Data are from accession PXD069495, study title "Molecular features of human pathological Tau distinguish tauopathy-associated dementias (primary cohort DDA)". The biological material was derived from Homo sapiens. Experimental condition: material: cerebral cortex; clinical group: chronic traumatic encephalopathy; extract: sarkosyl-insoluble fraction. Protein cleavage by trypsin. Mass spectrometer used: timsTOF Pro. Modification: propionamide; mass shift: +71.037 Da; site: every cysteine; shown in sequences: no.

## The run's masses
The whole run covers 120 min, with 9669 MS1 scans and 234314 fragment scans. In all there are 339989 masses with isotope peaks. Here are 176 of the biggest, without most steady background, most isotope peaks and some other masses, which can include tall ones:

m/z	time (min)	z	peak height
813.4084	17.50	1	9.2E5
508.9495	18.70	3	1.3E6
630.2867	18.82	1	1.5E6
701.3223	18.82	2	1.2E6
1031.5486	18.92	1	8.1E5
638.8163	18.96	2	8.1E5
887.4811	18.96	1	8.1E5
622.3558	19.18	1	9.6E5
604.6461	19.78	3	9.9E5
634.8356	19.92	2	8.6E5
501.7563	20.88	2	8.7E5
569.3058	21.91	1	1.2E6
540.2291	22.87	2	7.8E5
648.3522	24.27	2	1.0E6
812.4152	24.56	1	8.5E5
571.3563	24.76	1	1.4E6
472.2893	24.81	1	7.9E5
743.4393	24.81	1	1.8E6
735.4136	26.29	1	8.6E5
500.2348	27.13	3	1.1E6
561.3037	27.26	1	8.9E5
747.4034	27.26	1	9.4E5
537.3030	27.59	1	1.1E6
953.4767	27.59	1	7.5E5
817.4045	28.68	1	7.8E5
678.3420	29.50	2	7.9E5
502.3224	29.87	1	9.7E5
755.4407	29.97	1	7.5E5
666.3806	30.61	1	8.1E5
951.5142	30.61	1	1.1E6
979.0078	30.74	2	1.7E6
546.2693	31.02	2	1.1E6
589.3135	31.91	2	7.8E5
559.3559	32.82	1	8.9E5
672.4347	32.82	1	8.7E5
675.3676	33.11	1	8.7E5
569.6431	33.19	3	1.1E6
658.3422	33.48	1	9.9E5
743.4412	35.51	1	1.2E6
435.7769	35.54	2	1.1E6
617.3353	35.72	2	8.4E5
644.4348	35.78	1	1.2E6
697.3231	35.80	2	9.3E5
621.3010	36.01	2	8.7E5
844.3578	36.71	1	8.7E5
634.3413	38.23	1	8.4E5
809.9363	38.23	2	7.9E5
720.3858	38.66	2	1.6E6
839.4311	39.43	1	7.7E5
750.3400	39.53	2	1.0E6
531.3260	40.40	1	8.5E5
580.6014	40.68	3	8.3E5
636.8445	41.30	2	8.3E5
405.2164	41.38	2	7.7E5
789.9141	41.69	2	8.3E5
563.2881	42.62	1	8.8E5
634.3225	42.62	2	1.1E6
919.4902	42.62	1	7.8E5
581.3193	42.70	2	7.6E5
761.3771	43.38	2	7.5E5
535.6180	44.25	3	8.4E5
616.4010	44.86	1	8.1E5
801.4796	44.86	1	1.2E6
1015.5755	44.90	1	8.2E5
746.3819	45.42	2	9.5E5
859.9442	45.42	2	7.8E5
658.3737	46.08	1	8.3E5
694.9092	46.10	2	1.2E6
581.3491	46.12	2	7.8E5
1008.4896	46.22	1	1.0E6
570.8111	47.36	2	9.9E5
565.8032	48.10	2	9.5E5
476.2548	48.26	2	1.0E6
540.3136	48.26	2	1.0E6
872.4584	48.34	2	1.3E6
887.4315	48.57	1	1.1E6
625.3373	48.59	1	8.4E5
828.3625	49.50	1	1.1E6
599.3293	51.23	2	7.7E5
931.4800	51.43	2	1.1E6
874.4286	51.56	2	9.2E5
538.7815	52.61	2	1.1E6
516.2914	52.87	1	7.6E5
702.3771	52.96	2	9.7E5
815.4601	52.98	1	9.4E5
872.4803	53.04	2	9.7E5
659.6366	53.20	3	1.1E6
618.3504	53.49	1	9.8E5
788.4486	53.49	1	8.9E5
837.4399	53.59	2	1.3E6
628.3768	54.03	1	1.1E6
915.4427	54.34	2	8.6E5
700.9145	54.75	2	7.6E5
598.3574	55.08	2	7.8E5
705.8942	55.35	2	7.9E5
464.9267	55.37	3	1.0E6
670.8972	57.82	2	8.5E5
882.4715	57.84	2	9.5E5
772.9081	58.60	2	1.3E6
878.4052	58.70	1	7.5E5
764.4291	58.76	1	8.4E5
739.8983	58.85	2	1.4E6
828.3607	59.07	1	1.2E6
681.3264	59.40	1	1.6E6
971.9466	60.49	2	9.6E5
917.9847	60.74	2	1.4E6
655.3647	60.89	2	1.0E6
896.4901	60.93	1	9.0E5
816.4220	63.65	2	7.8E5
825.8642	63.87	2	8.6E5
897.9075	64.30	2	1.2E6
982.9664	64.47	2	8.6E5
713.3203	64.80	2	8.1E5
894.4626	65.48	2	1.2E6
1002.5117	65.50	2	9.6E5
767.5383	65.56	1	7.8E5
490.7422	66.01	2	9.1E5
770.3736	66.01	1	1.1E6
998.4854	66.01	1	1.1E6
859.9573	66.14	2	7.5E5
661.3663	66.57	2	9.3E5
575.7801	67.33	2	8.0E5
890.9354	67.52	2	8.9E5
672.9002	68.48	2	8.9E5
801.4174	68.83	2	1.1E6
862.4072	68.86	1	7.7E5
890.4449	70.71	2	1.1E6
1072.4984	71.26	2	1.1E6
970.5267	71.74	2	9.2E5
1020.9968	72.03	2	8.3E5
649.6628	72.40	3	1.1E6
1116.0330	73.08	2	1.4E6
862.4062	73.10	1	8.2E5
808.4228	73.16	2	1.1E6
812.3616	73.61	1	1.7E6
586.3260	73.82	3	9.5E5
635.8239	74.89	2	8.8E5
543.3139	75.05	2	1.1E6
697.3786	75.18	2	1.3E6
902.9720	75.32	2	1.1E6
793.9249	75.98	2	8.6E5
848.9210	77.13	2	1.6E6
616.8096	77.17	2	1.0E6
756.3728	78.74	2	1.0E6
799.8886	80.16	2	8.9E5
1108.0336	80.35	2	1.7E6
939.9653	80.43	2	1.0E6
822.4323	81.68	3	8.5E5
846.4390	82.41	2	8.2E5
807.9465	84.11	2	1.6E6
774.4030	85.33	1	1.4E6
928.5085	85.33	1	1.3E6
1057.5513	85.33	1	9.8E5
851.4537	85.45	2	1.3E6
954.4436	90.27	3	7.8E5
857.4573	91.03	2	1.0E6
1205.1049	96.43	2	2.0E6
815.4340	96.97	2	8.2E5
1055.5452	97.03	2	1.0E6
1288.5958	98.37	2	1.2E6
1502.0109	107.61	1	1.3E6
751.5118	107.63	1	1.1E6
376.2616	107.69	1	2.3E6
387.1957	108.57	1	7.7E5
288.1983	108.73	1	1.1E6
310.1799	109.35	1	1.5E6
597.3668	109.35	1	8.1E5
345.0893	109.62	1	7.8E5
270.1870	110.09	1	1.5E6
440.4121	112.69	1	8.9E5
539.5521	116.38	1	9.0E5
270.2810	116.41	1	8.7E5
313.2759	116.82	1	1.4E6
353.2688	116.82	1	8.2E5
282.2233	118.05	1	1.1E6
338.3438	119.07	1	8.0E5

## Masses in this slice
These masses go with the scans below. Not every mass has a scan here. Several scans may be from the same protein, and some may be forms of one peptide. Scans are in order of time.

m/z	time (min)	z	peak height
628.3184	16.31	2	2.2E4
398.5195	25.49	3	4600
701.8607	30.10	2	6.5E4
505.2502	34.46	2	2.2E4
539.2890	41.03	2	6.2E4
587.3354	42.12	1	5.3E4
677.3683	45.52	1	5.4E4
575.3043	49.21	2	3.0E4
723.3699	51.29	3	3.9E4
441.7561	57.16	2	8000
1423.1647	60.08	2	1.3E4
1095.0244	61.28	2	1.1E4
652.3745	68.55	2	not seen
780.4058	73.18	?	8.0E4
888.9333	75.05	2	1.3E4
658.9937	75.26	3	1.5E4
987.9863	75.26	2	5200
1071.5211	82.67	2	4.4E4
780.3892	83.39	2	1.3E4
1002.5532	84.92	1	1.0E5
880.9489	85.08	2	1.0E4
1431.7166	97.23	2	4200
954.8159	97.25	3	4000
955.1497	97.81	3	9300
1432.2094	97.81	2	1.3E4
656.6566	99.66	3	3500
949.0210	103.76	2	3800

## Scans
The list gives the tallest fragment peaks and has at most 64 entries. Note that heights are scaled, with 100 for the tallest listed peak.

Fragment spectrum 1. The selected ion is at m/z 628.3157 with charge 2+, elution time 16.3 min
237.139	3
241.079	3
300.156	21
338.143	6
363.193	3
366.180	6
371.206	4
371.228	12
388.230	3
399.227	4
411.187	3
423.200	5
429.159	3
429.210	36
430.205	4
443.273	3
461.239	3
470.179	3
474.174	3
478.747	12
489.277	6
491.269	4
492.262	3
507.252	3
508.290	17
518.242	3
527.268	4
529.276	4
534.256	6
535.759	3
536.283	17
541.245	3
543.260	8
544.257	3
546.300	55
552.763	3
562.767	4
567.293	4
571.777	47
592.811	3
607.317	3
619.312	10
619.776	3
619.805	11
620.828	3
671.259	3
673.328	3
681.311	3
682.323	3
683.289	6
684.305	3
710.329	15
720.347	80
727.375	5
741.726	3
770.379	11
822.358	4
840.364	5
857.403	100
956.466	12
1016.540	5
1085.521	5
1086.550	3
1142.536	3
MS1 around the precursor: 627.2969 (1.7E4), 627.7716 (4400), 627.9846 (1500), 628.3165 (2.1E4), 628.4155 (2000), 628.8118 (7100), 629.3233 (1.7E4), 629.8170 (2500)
Labelled peaks: y3 at 388.230, y4 at 489.277, y5 at 546.300, y6 at 720.347, y7 at 857.403, y7++ at 429.210, y8 at 956.466, y8++ at 478.747, y9 at 1085.521, y9++ at 543.260, y10 at 1142.536, y10++ at 571.777, b3 at 300.156, b4 at 399.227, b5 at 536.283, b6 at 710.329, y3-NH3 at 371.206, y5-NH3 at 529.276, y7-NH3 at 840.364, y9-H2O++ at 534.256, y10-H2O++ at 562.767, a4 at 371.228, a5 at 508.290, precursor-H2O++ at 619.312, precursor-NH3++ at 619.805, internal-EVH at 366.180, internal-GEVH at 423.200, internal-HCGT at 470.179
Assignment: LGEVHCGTNVR (99%)
From: Protein-arginine deiminase type-2 (PADI2, Q9Y2J8)

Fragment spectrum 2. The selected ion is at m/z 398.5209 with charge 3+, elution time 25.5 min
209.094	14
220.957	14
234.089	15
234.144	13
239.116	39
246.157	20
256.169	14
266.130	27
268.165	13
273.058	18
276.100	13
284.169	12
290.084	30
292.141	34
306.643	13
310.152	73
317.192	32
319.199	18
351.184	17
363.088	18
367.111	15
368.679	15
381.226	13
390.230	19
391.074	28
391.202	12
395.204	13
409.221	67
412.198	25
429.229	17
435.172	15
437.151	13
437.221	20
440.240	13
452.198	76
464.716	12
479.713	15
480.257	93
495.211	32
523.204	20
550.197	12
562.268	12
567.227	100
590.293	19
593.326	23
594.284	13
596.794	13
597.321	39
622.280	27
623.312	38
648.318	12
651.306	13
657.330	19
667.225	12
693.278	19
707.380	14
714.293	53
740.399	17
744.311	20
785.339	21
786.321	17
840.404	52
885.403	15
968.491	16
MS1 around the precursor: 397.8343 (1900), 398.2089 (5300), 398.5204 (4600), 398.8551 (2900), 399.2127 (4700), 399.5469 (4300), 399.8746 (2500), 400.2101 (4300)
Labelled peaks: y3 at 452.198, y4 at 567.227, y5 at 714.293, y6 at 785.339, b3 at 310.152, b4 at 409.221, b5 at 480.257, y3-NH3 at 435.172, y4-NH3 at 550.197, b3-H2O at 292.141, b4-H2O at 391.202, a4 at 381.226, internal-FDC at 437.151
Assignment: ATHVAFDCMK (99%)
From: 1-acyl-sn-glycerol-3-phosphate acyltransferase epsilon (AGPAT5, Q9NUQ2)

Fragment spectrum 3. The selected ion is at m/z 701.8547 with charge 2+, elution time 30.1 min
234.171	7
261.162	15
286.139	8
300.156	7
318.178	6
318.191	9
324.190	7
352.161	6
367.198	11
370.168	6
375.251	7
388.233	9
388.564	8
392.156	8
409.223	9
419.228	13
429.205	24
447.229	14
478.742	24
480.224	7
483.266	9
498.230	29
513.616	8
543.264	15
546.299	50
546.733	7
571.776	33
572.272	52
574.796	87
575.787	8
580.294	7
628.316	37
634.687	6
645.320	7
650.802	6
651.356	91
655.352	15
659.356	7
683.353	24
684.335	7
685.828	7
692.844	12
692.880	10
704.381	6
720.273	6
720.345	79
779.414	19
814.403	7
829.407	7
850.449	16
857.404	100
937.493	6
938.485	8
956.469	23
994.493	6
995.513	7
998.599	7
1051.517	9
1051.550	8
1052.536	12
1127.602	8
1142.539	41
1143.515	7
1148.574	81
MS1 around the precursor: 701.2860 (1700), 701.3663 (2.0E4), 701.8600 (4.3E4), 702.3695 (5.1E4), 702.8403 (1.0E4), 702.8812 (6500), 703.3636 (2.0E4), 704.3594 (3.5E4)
Against scan 1, the neutral mass is about 147.08 Da heavier. Shared peaks include that scan's y3, y6, y8, y8++, y9++, y10 and y10++. Shifted by that mass: that scan's b3 to 447.229 (b4 here), b4 to 546.299 (b5 here), b5 to 683.353 (b6 here), b6 to 857.404 (b7 here).
Labelled peaks: y3 at 388.233, y6 at 720.345, y8 at 956.469, y8++ at 478.742, y9++ at 543.264, y10 at 1142.539, y10++ at 571.776, y11++ at 628.316, b2 at 261.162, b3 at 318.178, b4 at 447.229, b5 at 546.299, b6 at 683.353, b7 at 857.404, b7++ at 429.205, y6-NH3++ at 352.161, a4 at 419.228, a7 at 829.407, precursor-H2O++ at 692.844, internal-LGE at 300.156
Assignment: FLGEVHCGTNVR (99%)
From: Protein-arginine deiminase type-2 (PADI2, Q9Y2J8)

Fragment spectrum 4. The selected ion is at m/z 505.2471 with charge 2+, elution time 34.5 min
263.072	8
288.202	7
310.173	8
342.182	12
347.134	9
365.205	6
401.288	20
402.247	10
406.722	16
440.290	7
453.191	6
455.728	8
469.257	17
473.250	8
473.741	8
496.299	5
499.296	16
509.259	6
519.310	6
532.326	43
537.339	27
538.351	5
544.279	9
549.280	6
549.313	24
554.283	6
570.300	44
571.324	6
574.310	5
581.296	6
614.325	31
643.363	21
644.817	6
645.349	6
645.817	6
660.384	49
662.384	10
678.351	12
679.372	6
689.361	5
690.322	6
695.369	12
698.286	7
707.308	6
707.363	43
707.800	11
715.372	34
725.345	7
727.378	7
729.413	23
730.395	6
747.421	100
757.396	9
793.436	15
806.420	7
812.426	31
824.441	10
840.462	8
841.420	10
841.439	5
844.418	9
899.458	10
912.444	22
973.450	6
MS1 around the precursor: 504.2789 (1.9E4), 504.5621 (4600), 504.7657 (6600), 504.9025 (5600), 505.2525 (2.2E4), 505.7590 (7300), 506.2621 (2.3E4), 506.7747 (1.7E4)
Labelled peaks: y2 at 288.202, y3 at 401.288, y4 at 532.326, y5 at 660.384, y6 at 747.421, b2 at 263.072, y5-NH3 at 643.363, y6-H2O at 729.413, y6-NH3 at 730.395, y6-H2O++ at 365.205
Assignment: DM[+15.9949]SQMILR (99%)
From: Protein-arginine deiminase type-2 (PADI2, Q9Y2J8)

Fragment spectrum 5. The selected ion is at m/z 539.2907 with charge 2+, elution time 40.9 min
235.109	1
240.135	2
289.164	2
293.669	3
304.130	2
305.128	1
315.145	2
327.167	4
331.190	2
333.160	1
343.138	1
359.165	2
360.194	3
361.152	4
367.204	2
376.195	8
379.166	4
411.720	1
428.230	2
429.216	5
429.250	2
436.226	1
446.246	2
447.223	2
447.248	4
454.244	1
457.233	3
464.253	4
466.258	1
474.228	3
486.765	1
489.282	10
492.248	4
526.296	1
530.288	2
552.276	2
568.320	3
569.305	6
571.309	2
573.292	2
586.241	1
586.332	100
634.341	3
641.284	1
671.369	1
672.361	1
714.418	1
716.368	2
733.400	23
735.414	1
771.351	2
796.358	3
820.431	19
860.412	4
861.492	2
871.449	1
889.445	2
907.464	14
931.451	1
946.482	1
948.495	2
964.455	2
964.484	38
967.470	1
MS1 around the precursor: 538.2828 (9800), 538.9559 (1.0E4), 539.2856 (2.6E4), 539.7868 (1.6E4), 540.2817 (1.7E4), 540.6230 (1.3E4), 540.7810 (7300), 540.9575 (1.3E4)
Labelled peaks: y3 at 289.164, y4 at 376.195, y5 at 489.282, y6 at 586.332, y6++ at 293.669, y7 at 733.400, y7++ at 367.204, y8 at 820.431, y9 at 907.464, y10 at 964.484, b5 at 492.248, y4-NH3 at 359.165, y6-H2O at 568.320, y6-NH3 at 569.305, y7-NH3 at 716.368, y9-H2O at 889.445, y10-H2O at 946.482, b3-H2O at 240.135, b4-H2O at 327.167, a5 at 464.253, precursor-H2O++ at 530.288, internal-SF at 235.109
Assignment: IGSSFPLSGGR (99%)
From: Protein-arginine deiminase type-2 (PADI2, Q9Y2J8)

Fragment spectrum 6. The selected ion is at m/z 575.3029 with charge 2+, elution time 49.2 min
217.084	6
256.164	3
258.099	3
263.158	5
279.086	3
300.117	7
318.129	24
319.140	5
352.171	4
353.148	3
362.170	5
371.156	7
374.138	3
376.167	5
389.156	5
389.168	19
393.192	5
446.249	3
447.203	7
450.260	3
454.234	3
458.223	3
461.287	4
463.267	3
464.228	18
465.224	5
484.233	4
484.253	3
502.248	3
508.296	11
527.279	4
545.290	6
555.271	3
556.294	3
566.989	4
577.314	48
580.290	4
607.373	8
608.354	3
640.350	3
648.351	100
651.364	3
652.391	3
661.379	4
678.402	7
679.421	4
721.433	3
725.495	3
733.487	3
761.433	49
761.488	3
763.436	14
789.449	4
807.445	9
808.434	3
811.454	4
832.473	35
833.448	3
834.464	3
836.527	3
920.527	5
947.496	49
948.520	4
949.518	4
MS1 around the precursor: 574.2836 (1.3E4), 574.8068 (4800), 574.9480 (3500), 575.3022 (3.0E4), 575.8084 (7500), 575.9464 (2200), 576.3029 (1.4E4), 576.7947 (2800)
Labelled peaks: y3 at 393.192, y4 at 464.228, y5 at 577.314, y6 at 648.351, y7 at 761.433, y8 at 832.473, y9 at 947.496, b3 at 318.129, b4 at 389.168, b5 at 502.248, y3-NH3 at 376.167, y4-NH3 at 447.203, b3-H2O at 300.117, b4-H2O at 371.156, b6-H2O at 555.271, internal-TD at 217.084, internal-AIA at 256.164
Assignment: TTDAIALAMSR (99%)
From: Proteasome subunit beta type-9 (PSMB9, P28065)

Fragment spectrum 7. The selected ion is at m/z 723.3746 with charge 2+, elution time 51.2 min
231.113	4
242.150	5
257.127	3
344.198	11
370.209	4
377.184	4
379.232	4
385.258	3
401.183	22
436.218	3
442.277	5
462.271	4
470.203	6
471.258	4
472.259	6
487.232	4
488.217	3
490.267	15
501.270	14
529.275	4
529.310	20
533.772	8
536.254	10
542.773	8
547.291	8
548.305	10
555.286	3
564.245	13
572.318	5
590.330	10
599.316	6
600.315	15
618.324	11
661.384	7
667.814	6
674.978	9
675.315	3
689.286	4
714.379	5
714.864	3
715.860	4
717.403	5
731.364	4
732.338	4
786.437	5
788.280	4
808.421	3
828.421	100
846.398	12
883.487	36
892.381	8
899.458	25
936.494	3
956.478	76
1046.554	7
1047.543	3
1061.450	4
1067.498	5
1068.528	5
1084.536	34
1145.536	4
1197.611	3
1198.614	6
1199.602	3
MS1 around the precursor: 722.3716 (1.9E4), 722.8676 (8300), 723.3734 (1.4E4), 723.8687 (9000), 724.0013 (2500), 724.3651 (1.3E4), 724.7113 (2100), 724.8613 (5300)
Labelled peaks: y3 at 385.258, y4 at 442.277, y5 at 529.310, y7 at 731.364, y8 at 828.421, y9 at 899.458, y10 at 956.478, y11 at 1084.536, y11++ at 542.773, y12 at 1197.611, y12++ at 599.316, b4 at 490.267, b5 at 547.291, b6 at 618.324, y11-H2O++ at 533.772, b2-H2O at 231.113, b3-H2O at 344.198, b4-H2O at 472.259, b5-H2O at 529.275, b6-H2O at 600.315, a4 at 462.271, a6 at 590.330, precursor-NH3++ at 714.864, internal-IQ at 242.150, internal-QGA at 257.127, internal-IQGA at 370.209
Assignment: FTIQGAPSDSGPLR (99%)
From: Amphiphysin (AMPH, P49418)

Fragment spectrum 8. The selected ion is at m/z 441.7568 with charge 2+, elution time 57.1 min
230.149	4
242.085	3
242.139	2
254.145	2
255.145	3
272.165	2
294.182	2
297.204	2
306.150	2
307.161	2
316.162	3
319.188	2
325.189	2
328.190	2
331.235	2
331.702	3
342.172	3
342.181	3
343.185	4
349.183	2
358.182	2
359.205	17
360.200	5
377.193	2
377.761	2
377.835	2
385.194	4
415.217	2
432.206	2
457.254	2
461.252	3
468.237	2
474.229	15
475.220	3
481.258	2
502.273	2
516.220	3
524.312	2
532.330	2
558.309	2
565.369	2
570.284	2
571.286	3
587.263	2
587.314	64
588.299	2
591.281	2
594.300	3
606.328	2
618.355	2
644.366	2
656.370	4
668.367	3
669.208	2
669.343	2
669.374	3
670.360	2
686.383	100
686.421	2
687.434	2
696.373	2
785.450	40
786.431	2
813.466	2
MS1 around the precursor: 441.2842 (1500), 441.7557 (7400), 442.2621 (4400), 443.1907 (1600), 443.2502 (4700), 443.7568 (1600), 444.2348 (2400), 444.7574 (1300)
Labelled peaks: y3 at 359.205, y4 at 474.229, y5 at 587.314, y6 at 686.383, y7 at 785.450, b5 at 524.312, y2-NH3 at 255.145, y3-NH3 at 342.181, y5-NH3 at 570.284, y6-H2O at 668.367, internal-VLDS at 415.217
Assignment: PVVLDSPR (99%)
From: Protein-arginine deiminase type-2 (PADI2, Q9Y2J8)

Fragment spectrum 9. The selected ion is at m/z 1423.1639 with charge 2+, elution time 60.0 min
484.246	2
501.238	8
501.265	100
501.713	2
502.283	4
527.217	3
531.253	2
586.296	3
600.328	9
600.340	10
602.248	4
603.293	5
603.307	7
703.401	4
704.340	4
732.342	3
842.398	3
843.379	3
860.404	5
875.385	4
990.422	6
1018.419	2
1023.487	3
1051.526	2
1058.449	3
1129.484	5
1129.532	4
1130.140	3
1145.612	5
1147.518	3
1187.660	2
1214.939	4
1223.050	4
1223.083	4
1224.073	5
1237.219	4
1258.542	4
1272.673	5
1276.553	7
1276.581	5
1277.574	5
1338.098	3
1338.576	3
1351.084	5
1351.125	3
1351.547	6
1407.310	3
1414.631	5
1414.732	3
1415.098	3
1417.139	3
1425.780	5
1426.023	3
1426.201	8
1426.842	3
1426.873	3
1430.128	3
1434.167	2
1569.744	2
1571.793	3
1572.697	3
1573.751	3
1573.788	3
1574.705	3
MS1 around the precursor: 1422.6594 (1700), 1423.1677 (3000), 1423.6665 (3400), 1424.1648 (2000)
Labelled peaks: y4 at 501.265, y5 at 600.340, y14 at 1569.744, y23++ at 1223.050, y25++ at 1338.098, b6 at 603.293, b7 at 732.342, b9 at 860.404, b12 at 1147.518, b13 at 1276.553, b5-H2O at 484.246, b9-H2O at 842.398, b11-H2O at 1058.449, b12-H2O at 1129.484, b13-H2O at 1258.542, precursor-NH3++ at 1414.631
Assignment: IGTETTEGAESAQ[+0.9840]PEAEELEATVPQEK (80%); alternatively IGTETTEGAESAQPEAEELEATVPQEK isolated at M+1 (5%)
A deamidated peptide is hard to tell from a heavier isotope of the unmodified one.
From: Amphiphysin (AMPH, P49418)

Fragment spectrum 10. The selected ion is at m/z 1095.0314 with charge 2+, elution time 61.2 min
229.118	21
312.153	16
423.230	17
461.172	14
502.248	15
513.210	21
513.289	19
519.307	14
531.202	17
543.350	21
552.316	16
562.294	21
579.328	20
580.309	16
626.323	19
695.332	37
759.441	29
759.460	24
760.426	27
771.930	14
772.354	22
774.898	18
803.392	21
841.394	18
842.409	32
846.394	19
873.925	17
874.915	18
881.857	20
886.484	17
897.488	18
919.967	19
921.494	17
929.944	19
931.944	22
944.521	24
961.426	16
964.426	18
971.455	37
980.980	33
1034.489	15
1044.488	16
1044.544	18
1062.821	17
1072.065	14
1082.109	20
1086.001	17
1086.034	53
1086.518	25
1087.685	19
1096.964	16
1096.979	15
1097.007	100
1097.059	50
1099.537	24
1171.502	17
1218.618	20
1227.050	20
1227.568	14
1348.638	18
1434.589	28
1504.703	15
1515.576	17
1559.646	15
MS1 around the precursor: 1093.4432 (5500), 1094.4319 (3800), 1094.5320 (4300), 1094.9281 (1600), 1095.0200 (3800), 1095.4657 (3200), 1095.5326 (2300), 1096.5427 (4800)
Labelled peaks: y6 at 760.426, y11 at 1218.618, y17++ at 980.980, b2 at 229.118, b5 at 580.309, b6 at 695.332, b7 at 842.409, b8 at 971.455, b11 at 1227.568, b3-H2O at 312.153, b5-H2O at 562.294, a5 at 552.316, precursor-H2O++ at 1086.001, precursor-NH3++ at 1086.518
Assignment: VETLHDFEAANSDELTLQ[+0.9840]R (20%); alternatively VETLHDFEAAN[+0.9840]SDELTLQR (15%); alternatively VETLHDFEAANSDELTLQR isolated at M+1 (15%)
From: Amphiphysin (AMPH, P49418), if the peptide is right

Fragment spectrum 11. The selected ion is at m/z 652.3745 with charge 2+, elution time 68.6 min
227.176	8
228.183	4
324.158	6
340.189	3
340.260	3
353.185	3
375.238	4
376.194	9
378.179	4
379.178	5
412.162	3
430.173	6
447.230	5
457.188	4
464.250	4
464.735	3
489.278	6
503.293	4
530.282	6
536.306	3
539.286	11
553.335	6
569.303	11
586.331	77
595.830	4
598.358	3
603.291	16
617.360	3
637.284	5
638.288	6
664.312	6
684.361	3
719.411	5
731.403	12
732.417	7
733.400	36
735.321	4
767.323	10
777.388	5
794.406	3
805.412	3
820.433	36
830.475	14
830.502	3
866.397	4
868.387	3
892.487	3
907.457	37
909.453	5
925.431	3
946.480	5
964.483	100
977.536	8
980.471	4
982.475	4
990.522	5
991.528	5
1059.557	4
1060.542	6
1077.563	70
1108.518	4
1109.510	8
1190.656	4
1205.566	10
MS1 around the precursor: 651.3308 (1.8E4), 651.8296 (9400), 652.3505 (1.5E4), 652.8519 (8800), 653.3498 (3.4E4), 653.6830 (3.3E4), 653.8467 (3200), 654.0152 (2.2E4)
Compared with scan 5, the neutral mass is about 226.17 Da heavier. The peaks in common include scan 5's y4, y5, y6, y7, y8, y9 and y10.
Labelled peaks: y4 at 376.194, y5 at 489.278, y6 at 586.331, y7 at 733.400, y8 at 820.433, y9 at 907.457, y10 at 964.483, y11 at 1077.563, y11++ at 539.286, y12 at 1190.656, y12++ at 595.830, b2 at 227.176, b3 at 340.260, y6-NH3 at 569.303, y10-H2O at 946.480, y11-H2O at 1059.557, y11-NH3 at 1060.542, y11-H2O++ at 530.282, b6-H2O at 553.335
Assignment: ILIGSSFPLSGGR (99%)
From: Protein-arginine deiminase type-2 (PADI2, Q9Y2J8)

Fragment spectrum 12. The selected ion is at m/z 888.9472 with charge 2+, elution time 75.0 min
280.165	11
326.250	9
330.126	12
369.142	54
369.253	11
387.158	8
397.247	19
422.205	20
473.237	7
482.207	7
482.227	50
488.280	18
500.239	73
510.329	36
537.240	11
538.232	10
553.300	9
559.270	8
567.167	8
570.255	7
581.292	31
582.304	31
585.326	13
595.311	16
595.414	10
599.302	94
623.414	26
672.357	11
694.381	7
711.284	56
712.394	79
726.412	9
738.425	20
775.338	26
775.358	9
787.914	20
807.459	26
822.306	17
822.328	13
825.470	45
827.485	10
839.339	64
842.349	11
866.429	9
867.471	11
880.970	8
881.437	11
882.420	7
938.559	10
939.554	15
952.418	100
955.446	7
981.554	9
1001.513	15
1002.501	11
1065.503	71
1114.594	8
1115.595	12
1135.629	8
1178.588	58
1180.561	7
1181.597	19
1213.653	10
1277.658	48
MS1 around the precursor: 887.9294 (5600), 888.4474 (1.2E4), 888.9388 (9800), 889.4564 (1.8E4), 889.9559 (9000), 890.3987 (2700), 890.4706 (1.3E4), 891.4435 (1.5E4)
Labelled peaks: y3 at 422.205, y4 at 537.240, y5 at 711.284, y6 at 839.339, y7 at 952.418, y8 at 1065.503, y9 at 1178.588, y10 at 1277.658, y13++ at 787.914, b4 at 387.158, b5 at 500.239, b6 at 599.302, b7 at 712.394, b8 at 825.470, b9 at 938.559, y4-CH4SO at 473.237, y6-CH4SO at 775.338, y6-NH3 at 822.306, y8-CH4SO at 1001.513, y9-CH4SO at 1114.594, y10-CH4SO at 1213.653, b4-H2O at 369.142, b5-H2O at 482.227, b6-H2O at 581.292, b7-H2O at 694.381, b8-H2O at 807.459, internal-PSIV at 397.247, internal-PSIVL at 510.329, internal-PSIVLL at 623.414
Assignment: SDPSIVLLLQCDM[+15.9949]QK (99%)
From: Hippocalcin-like protein 4 (HPCAL4, Q9UM19)

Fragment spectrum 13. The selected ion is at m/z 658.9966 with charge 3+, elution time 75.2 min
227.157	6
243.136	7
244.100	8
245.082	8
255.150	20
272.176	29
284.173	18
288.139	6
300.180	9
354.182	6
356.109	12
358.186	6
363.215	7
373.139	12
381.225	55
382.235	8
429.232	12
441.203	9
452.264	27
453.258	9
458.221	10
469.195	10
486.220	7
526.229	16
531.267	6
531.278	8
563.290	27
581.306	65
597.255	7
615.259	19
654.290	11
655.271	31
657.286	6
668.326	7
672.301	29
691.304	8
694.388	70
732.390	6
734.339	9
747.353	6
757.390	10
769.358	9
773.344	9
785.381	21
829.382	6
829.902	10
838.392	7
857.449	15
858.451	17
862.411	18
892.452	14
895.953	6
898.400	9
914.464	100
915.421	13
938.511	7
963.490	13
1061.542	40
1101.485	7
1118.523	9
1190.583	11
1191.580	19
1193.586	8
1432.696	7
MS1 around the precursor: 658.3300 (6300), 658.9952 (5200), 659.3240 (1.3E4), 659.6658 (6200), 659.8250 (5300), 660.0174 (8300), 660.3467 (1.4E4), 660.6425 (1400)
Labelled peaks: y2 at 284.173, y3 at 381.225, y4 at 452.264, y5 at 581.306, y6 at 694.388, y7 at 857.449, y7++ at 429.232, y8 at 914.464, y9 at 1061.542, y9++ at 531.278, y10 at 1190.583, y12 at 1432.696, y14++ at 838.392, b5 at 672.301, b6 at 785.381, b9 at 1118.523, y3-H2O at 363.215, y5-H2O at 563.290, y14-H2O++ at 829.382, y14-NH3++ at 829.902, b4-NH3 at 526.229, b5-H2O at 654.290, b5-NH3 at 655.271, b9-NH3 at 1101.485, a2 at 272.176, a6 at 757.390, internal-EI at 243.136, internal-IQDE at 486.220
Assignment: WIQDEIEFGYIEAPHK (99%)
From: Protein-arginine deiminase type-2 (PADI2, Q9Y2J8)

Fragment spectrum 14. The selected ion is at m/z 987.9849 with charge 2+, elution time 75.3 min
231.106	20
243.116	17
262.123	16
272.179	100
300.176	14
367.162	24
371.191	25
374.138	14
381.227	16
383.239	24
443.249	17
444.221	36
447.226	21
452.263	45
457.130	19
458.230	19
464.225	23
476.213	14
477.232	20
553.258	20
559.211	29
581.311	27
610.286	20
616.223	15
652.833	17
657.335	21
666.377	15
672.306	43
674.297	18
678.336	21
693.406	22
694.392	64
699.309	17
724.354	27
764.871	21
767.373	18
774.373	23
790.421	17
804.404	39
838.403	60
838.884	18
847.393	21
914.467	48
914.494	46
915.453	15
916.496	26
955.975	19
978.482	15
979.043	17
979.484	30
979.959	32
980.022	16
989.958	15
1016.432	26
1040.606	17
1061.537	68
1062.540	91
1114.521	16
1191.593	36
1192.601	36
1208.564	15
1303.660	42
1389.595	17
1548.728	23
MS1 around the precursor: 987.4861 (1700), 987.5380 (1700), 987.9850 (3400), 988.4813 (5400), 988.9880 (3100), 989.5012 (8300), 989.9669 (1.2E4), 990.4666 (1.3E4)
The same neutral mass as scan 13, in a different charge state and at about the same time. Shared peaks include scan 13's b5, y3, y4, y5, y6, y8, y9 and y14++.
Labelled peaks: y3 at 381.227, y4 at 452.263, y5 at 581.311, y6 at 694.392, y8 at 914.467, y9 at 1061.537, y11 at 1303.660, y13++ at 774.373, y14++ at 838.403, b2 at 300.176, b5 at 672.306, b6-H2O at 767.373, a2 at 272.179, precursor-NH3++ at 979.484, internal-IEFG at 447.226
Assignment: WIQDEIEFGYIEAPHK (99%)
From: Protein-arginine deiminase type-2 (PADI2, Q9Y2J8)

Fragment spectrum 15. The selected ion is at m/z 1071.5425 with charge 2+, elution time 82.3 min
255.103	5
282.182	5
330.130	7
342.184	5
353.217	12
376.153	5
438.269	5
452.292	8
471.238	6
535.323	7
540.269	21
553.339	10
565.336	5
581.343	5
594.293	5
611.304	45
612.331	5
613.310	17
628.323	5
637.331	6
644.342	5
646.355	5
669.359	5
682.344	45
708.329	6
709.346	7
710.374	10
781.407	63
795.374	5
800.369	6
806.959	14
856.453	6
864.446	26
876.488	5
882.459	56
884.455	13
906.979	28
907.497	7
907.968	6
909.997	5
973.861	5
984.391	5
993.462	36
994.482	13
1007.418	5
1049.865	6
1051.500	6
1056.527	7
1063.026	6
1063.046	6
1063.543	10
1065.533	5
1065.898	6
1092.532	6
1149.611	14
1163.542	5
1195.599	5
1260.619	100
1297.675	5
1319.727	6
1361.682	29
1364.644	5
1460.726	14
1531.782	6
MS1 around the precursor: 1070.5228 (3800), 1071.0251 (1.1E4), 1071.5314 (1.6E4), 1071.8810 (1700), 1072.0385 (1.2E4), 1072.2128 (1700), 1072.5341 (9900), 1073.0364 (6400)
Labelled peaks: y6 at 708.329, y9 at 993.462, y10 at 1092.532, y12 at 1260.619, y13 at 1361.682, y14 at 1460.726, y15 at 1531.782, y18++ at 906.979, b3 at 330.130, b5 at 540.269, b6 at 611.304, b7 at 682.344, b8 at 781.407, b9 at 882.459, b12 at 1149.611, b14 at 1319.727, y13-CH4SO at 1297.675, b9-H2O at 864.446, precursor-NH3++ at 1063.026, internal-PLA at 282.182, internal-PLAA at 353.217, internal-PAVGL at 438.269
Assignment: AEEPLAAVTPAVGLDLGM[+15.9949]DTR (99%)
From: Amphiphysin (AMPH, P49418)

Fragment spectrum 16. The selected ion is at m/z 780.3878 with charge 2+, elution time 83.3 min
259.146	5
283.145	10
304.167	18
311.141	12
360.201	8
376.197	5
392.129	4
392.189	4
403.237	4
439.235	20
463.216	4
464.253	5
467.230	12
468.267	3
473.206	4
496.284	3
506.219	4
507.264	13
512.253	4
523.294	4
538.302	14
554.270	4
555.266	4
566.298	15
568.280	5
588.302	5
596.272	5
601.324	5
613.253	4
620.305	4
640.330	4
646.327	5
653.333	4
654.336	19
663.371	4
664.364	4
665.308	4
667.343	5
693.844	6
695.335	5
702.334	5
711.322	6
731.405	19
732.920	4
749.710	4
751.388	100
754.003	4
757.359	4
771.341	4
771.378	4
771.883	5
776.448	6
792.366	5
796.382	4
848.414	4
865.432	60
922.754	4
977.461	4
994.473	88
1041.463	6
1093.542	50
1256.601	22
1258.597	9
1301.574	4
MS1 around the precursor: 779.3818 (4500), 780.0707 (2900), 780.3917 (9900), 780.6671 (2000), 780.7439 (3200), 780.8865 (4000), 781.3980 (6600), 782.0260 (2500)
Labelled peaks: y3 at 360.201, y4 at 507.264, y5 at 654.336, y6 at 751.388, y6++ at 376.197, y7 at 865.432, y8 at 994.473, y9 at 1093.542, y10 at 1256.601, y11++ at 702.334, b3 at 304.167, b4 at 467.230, b5 at 566.298, b6 at 695.335, y7-NH3 at 848.414, y8-NH3 at 977.461, b7-NH3 at 792.366, a4 at 439.235, a5 at 538.302, a6 at 667.343, precursor-H2O++ at 771.378, precursor-NH3++ at 771.883, internal-FY-CO at 283.145, internal-FY at 311.141
Assignment: GVFYVENPFFGQR (99%)
From: Protein-arginine deiminase type-2 (PADI2, Q9Y2J8)

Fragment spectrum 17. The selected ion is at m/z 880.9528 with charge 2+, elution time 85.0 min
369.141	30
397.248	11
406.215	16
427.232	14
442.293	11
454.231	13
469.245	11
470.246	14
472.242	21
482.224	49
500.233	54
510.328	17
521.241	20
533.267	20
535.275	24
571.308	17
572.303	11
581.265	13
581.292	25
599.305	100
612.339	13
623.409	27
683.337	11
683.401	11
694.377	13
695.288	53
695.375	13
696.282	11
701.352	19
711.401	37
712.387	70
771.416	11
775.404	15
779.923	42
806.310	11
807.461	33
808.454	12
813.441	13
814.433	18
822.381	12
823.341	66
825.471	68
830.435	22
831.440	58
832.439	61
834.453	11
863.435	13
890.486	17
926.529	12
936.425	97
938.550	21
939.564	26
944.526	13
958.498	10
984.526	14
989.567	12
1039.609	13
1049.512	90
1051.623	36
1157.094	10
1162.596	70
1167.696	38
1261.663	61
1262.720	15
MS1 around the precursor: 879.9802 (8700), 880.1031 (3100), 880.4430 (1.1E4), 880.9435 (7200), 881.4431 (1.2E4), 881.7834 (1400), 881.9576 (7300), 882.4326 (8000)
Relative to scan 12, this peptide measures about 15.99 Da lighter. Shared peaks include that scan's b5, b6, b7, b8 and b9. Shifted by that mass: that scan's y3 to 406.215, y4 to 521.241, y5 to 695.288, y6 to 823.341, y7 to 936.425.
Labelled peaks: y3 at 406.215, y4 at 521.241, y5 at 695.288, y6 at 823.341, y7 at 936.425, y8 at 1049.512, y9 at 1162.596, y10 at 1261.663, y13++ at 779.923, b5 at 500.233, b6 at 599.305, b7 at 712.387, b8 at 825.471, b9 at 938.550, y6-NH3 at 806.310, y13-NH3++ at 771.416, b4-H2O at 369.141, b5-H2O at 482.224, b6-H2O at 581.292, b7-H2O at 694.377, b8-H2O at 807.461, a5 at 472.242, a6 at 571.308, internal-PSIVL at 510.328, internal-PSIVLL at 623.409
Assignment: SDPSIVLLLQCDMQK (99%)
From: Hippocalcin-like protein 4 (HPCAL4, Q9UM19)

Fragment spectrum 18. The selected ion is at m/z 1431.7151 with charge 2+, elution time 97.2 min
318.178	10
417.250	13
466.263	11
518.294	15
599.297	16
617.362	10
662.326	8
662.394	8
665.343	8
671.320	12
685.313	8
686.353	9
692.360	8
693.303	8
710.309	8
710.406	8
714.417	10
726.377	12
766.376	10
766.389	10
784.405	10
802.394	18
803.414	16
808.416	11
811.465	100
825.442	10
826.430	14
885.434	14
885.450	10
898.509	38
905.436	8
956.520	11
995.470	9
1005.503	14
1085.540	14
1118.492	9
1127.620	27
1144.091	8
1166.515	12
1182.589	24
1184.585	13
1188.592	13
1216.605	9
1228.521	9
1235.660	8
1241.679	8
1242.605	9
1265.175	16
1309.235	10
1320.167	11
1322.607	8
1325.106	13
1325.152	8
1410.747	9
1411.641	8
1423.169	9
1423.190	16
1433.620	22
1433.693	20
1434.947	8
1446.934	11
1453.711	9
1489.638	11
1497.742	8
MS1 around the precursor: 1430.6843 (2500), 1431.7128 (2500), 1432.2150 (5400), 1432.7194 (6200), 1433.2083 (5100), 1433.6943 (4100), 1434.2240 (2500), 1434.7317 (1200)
Labelled peaks: y3 at 318.178, y4 at 417.250, y5 at 518.294, y6 at 617.362, y7 at 714.417, y8 at 811.465, y9 at 898.509, y14 at 1410.747, y23++ at 1188.592, b7 at 802.394, b6-H2O at 685.313, b8-H2O at 885.434, b10-H2O at 1085.540, precursor-NH3++ at 1423.190
Assignment: EPLFESVTSLDSFGNLEVSPPVTVNGK (90%)
From: Protein-arginine deiminase type-2 (PADI2, Q9Y2J8)

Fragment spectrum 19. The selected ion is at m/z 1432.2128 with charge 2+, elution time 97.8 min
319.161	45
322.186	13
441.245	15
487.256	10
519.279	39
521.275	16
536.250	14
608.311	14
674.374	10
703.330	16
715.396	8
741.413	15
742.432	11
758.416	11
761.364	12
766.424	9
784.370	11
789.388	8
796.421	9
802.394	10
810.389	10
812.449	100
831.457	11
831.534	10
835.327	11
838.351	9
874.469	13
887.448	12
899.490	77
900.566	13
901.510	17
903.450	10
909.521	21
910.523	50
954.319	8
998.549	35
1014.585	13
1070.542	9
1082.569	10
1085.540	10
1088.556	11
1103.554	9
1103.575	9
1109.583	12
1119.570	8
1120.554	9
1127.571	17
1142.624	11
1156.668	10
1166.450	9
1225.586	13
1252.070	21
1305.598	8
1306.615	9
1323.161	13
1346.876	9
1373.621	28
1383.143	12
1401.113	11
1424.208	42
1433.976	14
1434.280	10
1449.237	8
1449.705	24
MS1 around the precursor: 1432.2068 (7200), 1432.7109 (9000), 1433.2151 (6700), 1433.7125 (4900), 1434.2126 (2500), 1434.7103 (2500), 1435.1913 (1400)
Labelled peaks: -
Assignment: no confident match

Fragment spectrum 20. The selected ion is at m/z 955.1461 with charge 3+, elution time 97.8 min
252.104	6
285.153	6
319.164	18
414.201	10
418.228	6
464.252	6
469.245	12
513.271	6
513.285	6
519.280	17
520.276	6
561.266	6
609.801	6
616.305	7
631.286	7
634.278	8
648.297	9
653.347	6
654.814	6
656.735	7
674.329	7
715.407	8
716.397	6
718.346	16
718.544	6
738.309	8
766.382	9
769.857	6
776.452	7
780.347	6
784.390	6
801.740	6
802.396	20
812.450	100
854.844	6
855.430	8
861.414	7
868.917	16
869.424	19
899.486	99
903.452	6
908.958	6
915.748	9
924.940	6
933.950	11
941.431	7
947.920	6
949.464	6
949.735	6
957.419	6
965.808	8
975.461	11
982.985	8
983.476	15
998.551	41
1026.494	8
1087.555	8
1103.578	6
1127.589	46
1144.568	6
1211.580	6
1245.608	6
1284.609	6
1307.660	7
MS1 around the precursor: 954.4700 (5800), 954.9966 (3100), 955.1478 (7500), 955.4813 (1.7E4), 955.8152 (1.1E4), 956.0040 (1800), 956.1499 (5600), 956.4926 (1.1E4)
Against scan 18, this peptide measures about 1.00 Da heavier. Recurring here: that scan's b7. Shifted by that mass: that scan's y7 to 715.407, y8 to 812.450.
Labelled peaks: y3 at 319.164, y4 at 418.228, y5 at 519.280, y7 at 715.407, y8 at 812.450, y9 at 899.486, y10 at 998.551, y11 at 1127.589, b5 at 616.305, b7 at 802.396, b8 at 903.452, b10 at 1103.578, b4-H2O at 469.245, b7-H2O at 784.390, precursor-NH3+++ at 949.464, internal-GNLE at 414.201
Assignment: EPLFESVTSLDSFGNLEVSPPVTVN[+0.9840]GK (85%)
From: Protein-arginine deiminase type-2 (PADI2, Q9Y2J8)

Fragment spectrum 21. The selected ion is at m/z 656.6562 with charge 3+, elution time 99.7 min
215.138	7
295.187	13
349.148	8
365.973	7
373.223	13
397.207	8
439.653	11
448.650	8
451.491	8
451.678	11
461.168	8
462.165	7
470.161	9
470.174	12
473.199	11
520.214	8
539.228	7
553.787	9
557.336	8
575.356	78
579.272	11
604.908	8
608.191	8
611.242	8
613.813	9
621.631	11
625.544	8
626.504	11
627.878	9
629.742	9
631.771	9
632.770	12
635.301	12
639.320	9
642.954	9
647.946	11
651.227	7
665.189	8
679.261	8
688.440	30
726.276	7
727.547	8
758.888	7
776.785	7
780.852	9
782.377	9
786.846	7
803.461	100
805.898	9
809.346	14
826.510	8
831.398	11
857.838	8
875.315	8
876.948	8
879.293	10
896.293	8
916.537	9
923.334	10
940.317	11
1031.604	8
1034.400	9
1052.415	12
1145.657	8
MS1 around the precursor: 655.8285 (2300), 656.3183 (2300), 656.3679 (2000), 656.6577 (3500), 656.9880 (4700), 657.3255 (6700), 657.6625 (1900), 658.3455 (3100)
Labelled peaks: y5 at 575.356, y6 at 688.440, y7 at 803.461, y8 at 916.537, b9 at 1052.415, b9-H2O at 1034.400, a2 at 215.138, internal-DLPA at 397.207
Assignment: ELGLTEQDIIDLPALFK with an iron(III) ion in place of three protons (+52.911 Da); the site is not settled (40%)
From: Protein-arginine deiminase type-2 (PADI2, Q9Y2J8), if the peptide is right

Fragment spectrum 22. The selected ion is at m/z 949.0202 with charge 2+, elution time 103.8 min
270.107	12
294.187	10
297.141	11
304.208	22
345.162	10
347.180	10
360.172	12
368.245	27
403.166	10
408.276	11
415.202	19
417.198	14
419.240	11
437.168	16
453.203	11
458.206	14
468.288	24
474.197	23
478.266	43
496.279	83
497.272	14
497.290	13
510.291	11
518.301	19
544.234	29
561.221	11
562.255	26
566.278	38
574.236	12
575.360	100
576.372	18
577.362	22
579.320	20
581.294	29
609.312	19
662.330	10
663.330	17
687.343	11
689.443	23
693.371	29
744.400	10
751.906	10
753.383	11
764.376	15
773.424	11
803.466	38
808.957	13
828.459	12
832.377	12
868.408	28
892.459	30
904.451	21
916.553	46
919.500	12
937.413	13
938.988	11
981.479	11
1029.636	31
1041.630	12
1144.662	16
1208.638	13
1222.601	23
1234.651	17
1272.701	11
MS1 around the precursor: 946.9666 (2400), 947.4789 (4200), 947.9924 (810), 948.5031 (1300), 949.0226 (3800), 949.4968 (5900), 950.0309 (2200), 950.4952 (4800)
Labelled peaks: y5 at 575.360, y7 at 803.466, y8 at 916.553, y9 at 1029.636, y10 at 1144.662, y11 at 1272.701, y13++ at 751.906, b5 at 496.279, b7 at 753.383, b8 at 868.408, b9 at 981.479, y15-NH3++ at 828.459, b5-H2O at 478.266
Assignment: [-18.0106]-ELGLTEQDIIDLPALFK (75%)
From: Protein-arginine deiminase type-2 (PADI2, Q9Y2J8), if the peptide is right

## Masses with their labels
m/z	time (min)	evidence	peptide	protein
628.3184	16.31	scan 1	LGEVHCGTNVR	PADI2
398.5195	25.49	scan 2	ATHVAFDCMK	AGPAT5
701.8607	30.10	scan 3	FLGEVHCGTNVR	PADI2
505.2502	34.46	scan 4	DM[+15.9949]SQMILR	PADI2
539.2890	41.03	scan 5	IGSSFPLSGGR	PADI2
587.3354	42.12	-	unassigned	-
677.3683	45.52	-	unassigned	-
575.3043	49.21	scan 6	TTDAIALAMSR	PSMB9
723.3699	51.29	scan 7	FTIQGAPSDSGPLR	AMPH
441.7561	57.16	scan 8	PVVLDSPR	PADI2
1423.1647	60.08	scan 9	IGTETTEGAESAQ[+0.9840]PEAEELEATVPQEK (uncertain)	AMPH
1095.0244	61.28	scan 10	VETLHDFEAANSDELTLQ[+0.9840]R (only a guess)	AMPH, if the peptide is right
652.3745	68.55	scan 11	ILIGSSFPLSGGR	PADI2
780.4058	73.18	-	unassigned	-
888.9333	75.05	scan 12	SDPSIVLLLQCDM[+15.9949]QK	HPCAL4
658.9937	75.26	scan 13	WIQDEIEFGYIEAPHK	PADI2
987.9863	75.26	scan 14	WIQDEIEFGYIEAPHK	PADI2
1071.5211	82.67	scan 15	AEEPLAAVTPAVGLDLGM[+15.9949]DTR	AMPH
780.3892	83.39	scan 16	GVFYVENPFFGQR	PADI2
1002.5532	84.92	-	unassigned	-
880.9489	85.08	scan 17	SDPSIVLLLQCDMQK	HPCAL4
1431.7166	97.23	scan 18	EPLFESVTSLDSFGNLEVSPPVTVNGK	PADI2
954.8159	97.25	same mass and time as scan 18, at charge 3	EPLFESVTSLDSFGNLEVSPPVTVNGK	PADI2
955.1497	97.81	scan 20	EPLFESVTSLDSFGNLEVSPPVTVN[+0.9840]GK	PADI2
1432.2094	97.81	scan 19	unassigned	-
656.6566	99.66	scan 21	ELGLTEQDIIDLPALFK and an iron(III) ion in place of three protons (+52.911 Da), position not fixed by the fragments (only a guess)	PADI2, if the peptide is right
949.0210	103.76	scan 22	[-18.0106]-ELGLTEQDIIDLPALFK (uncertain)	PADI2, if the peptide is right

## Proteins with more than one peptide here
- Scans 1, 3, 4, 5, 8, 11, 13, 14, 16, 18 and 20: 9 peptides of Protein-arginine deiminase type-2 (PADI2, Q9Y2J8). These scans cover residues 180-187, 213-225, 348-363, 366-373, 396-422, 429-441 and 641-652 of its 665 residues. Scans 21 and 22 may belong here too.
- Scans 7, 9 and 15: 3 peptides of Amphiphysin (AMPH, P49418). These scans cover residues 243-256, 437-457 and 512-538 of its 695 residues. Scan 10 may belong here too.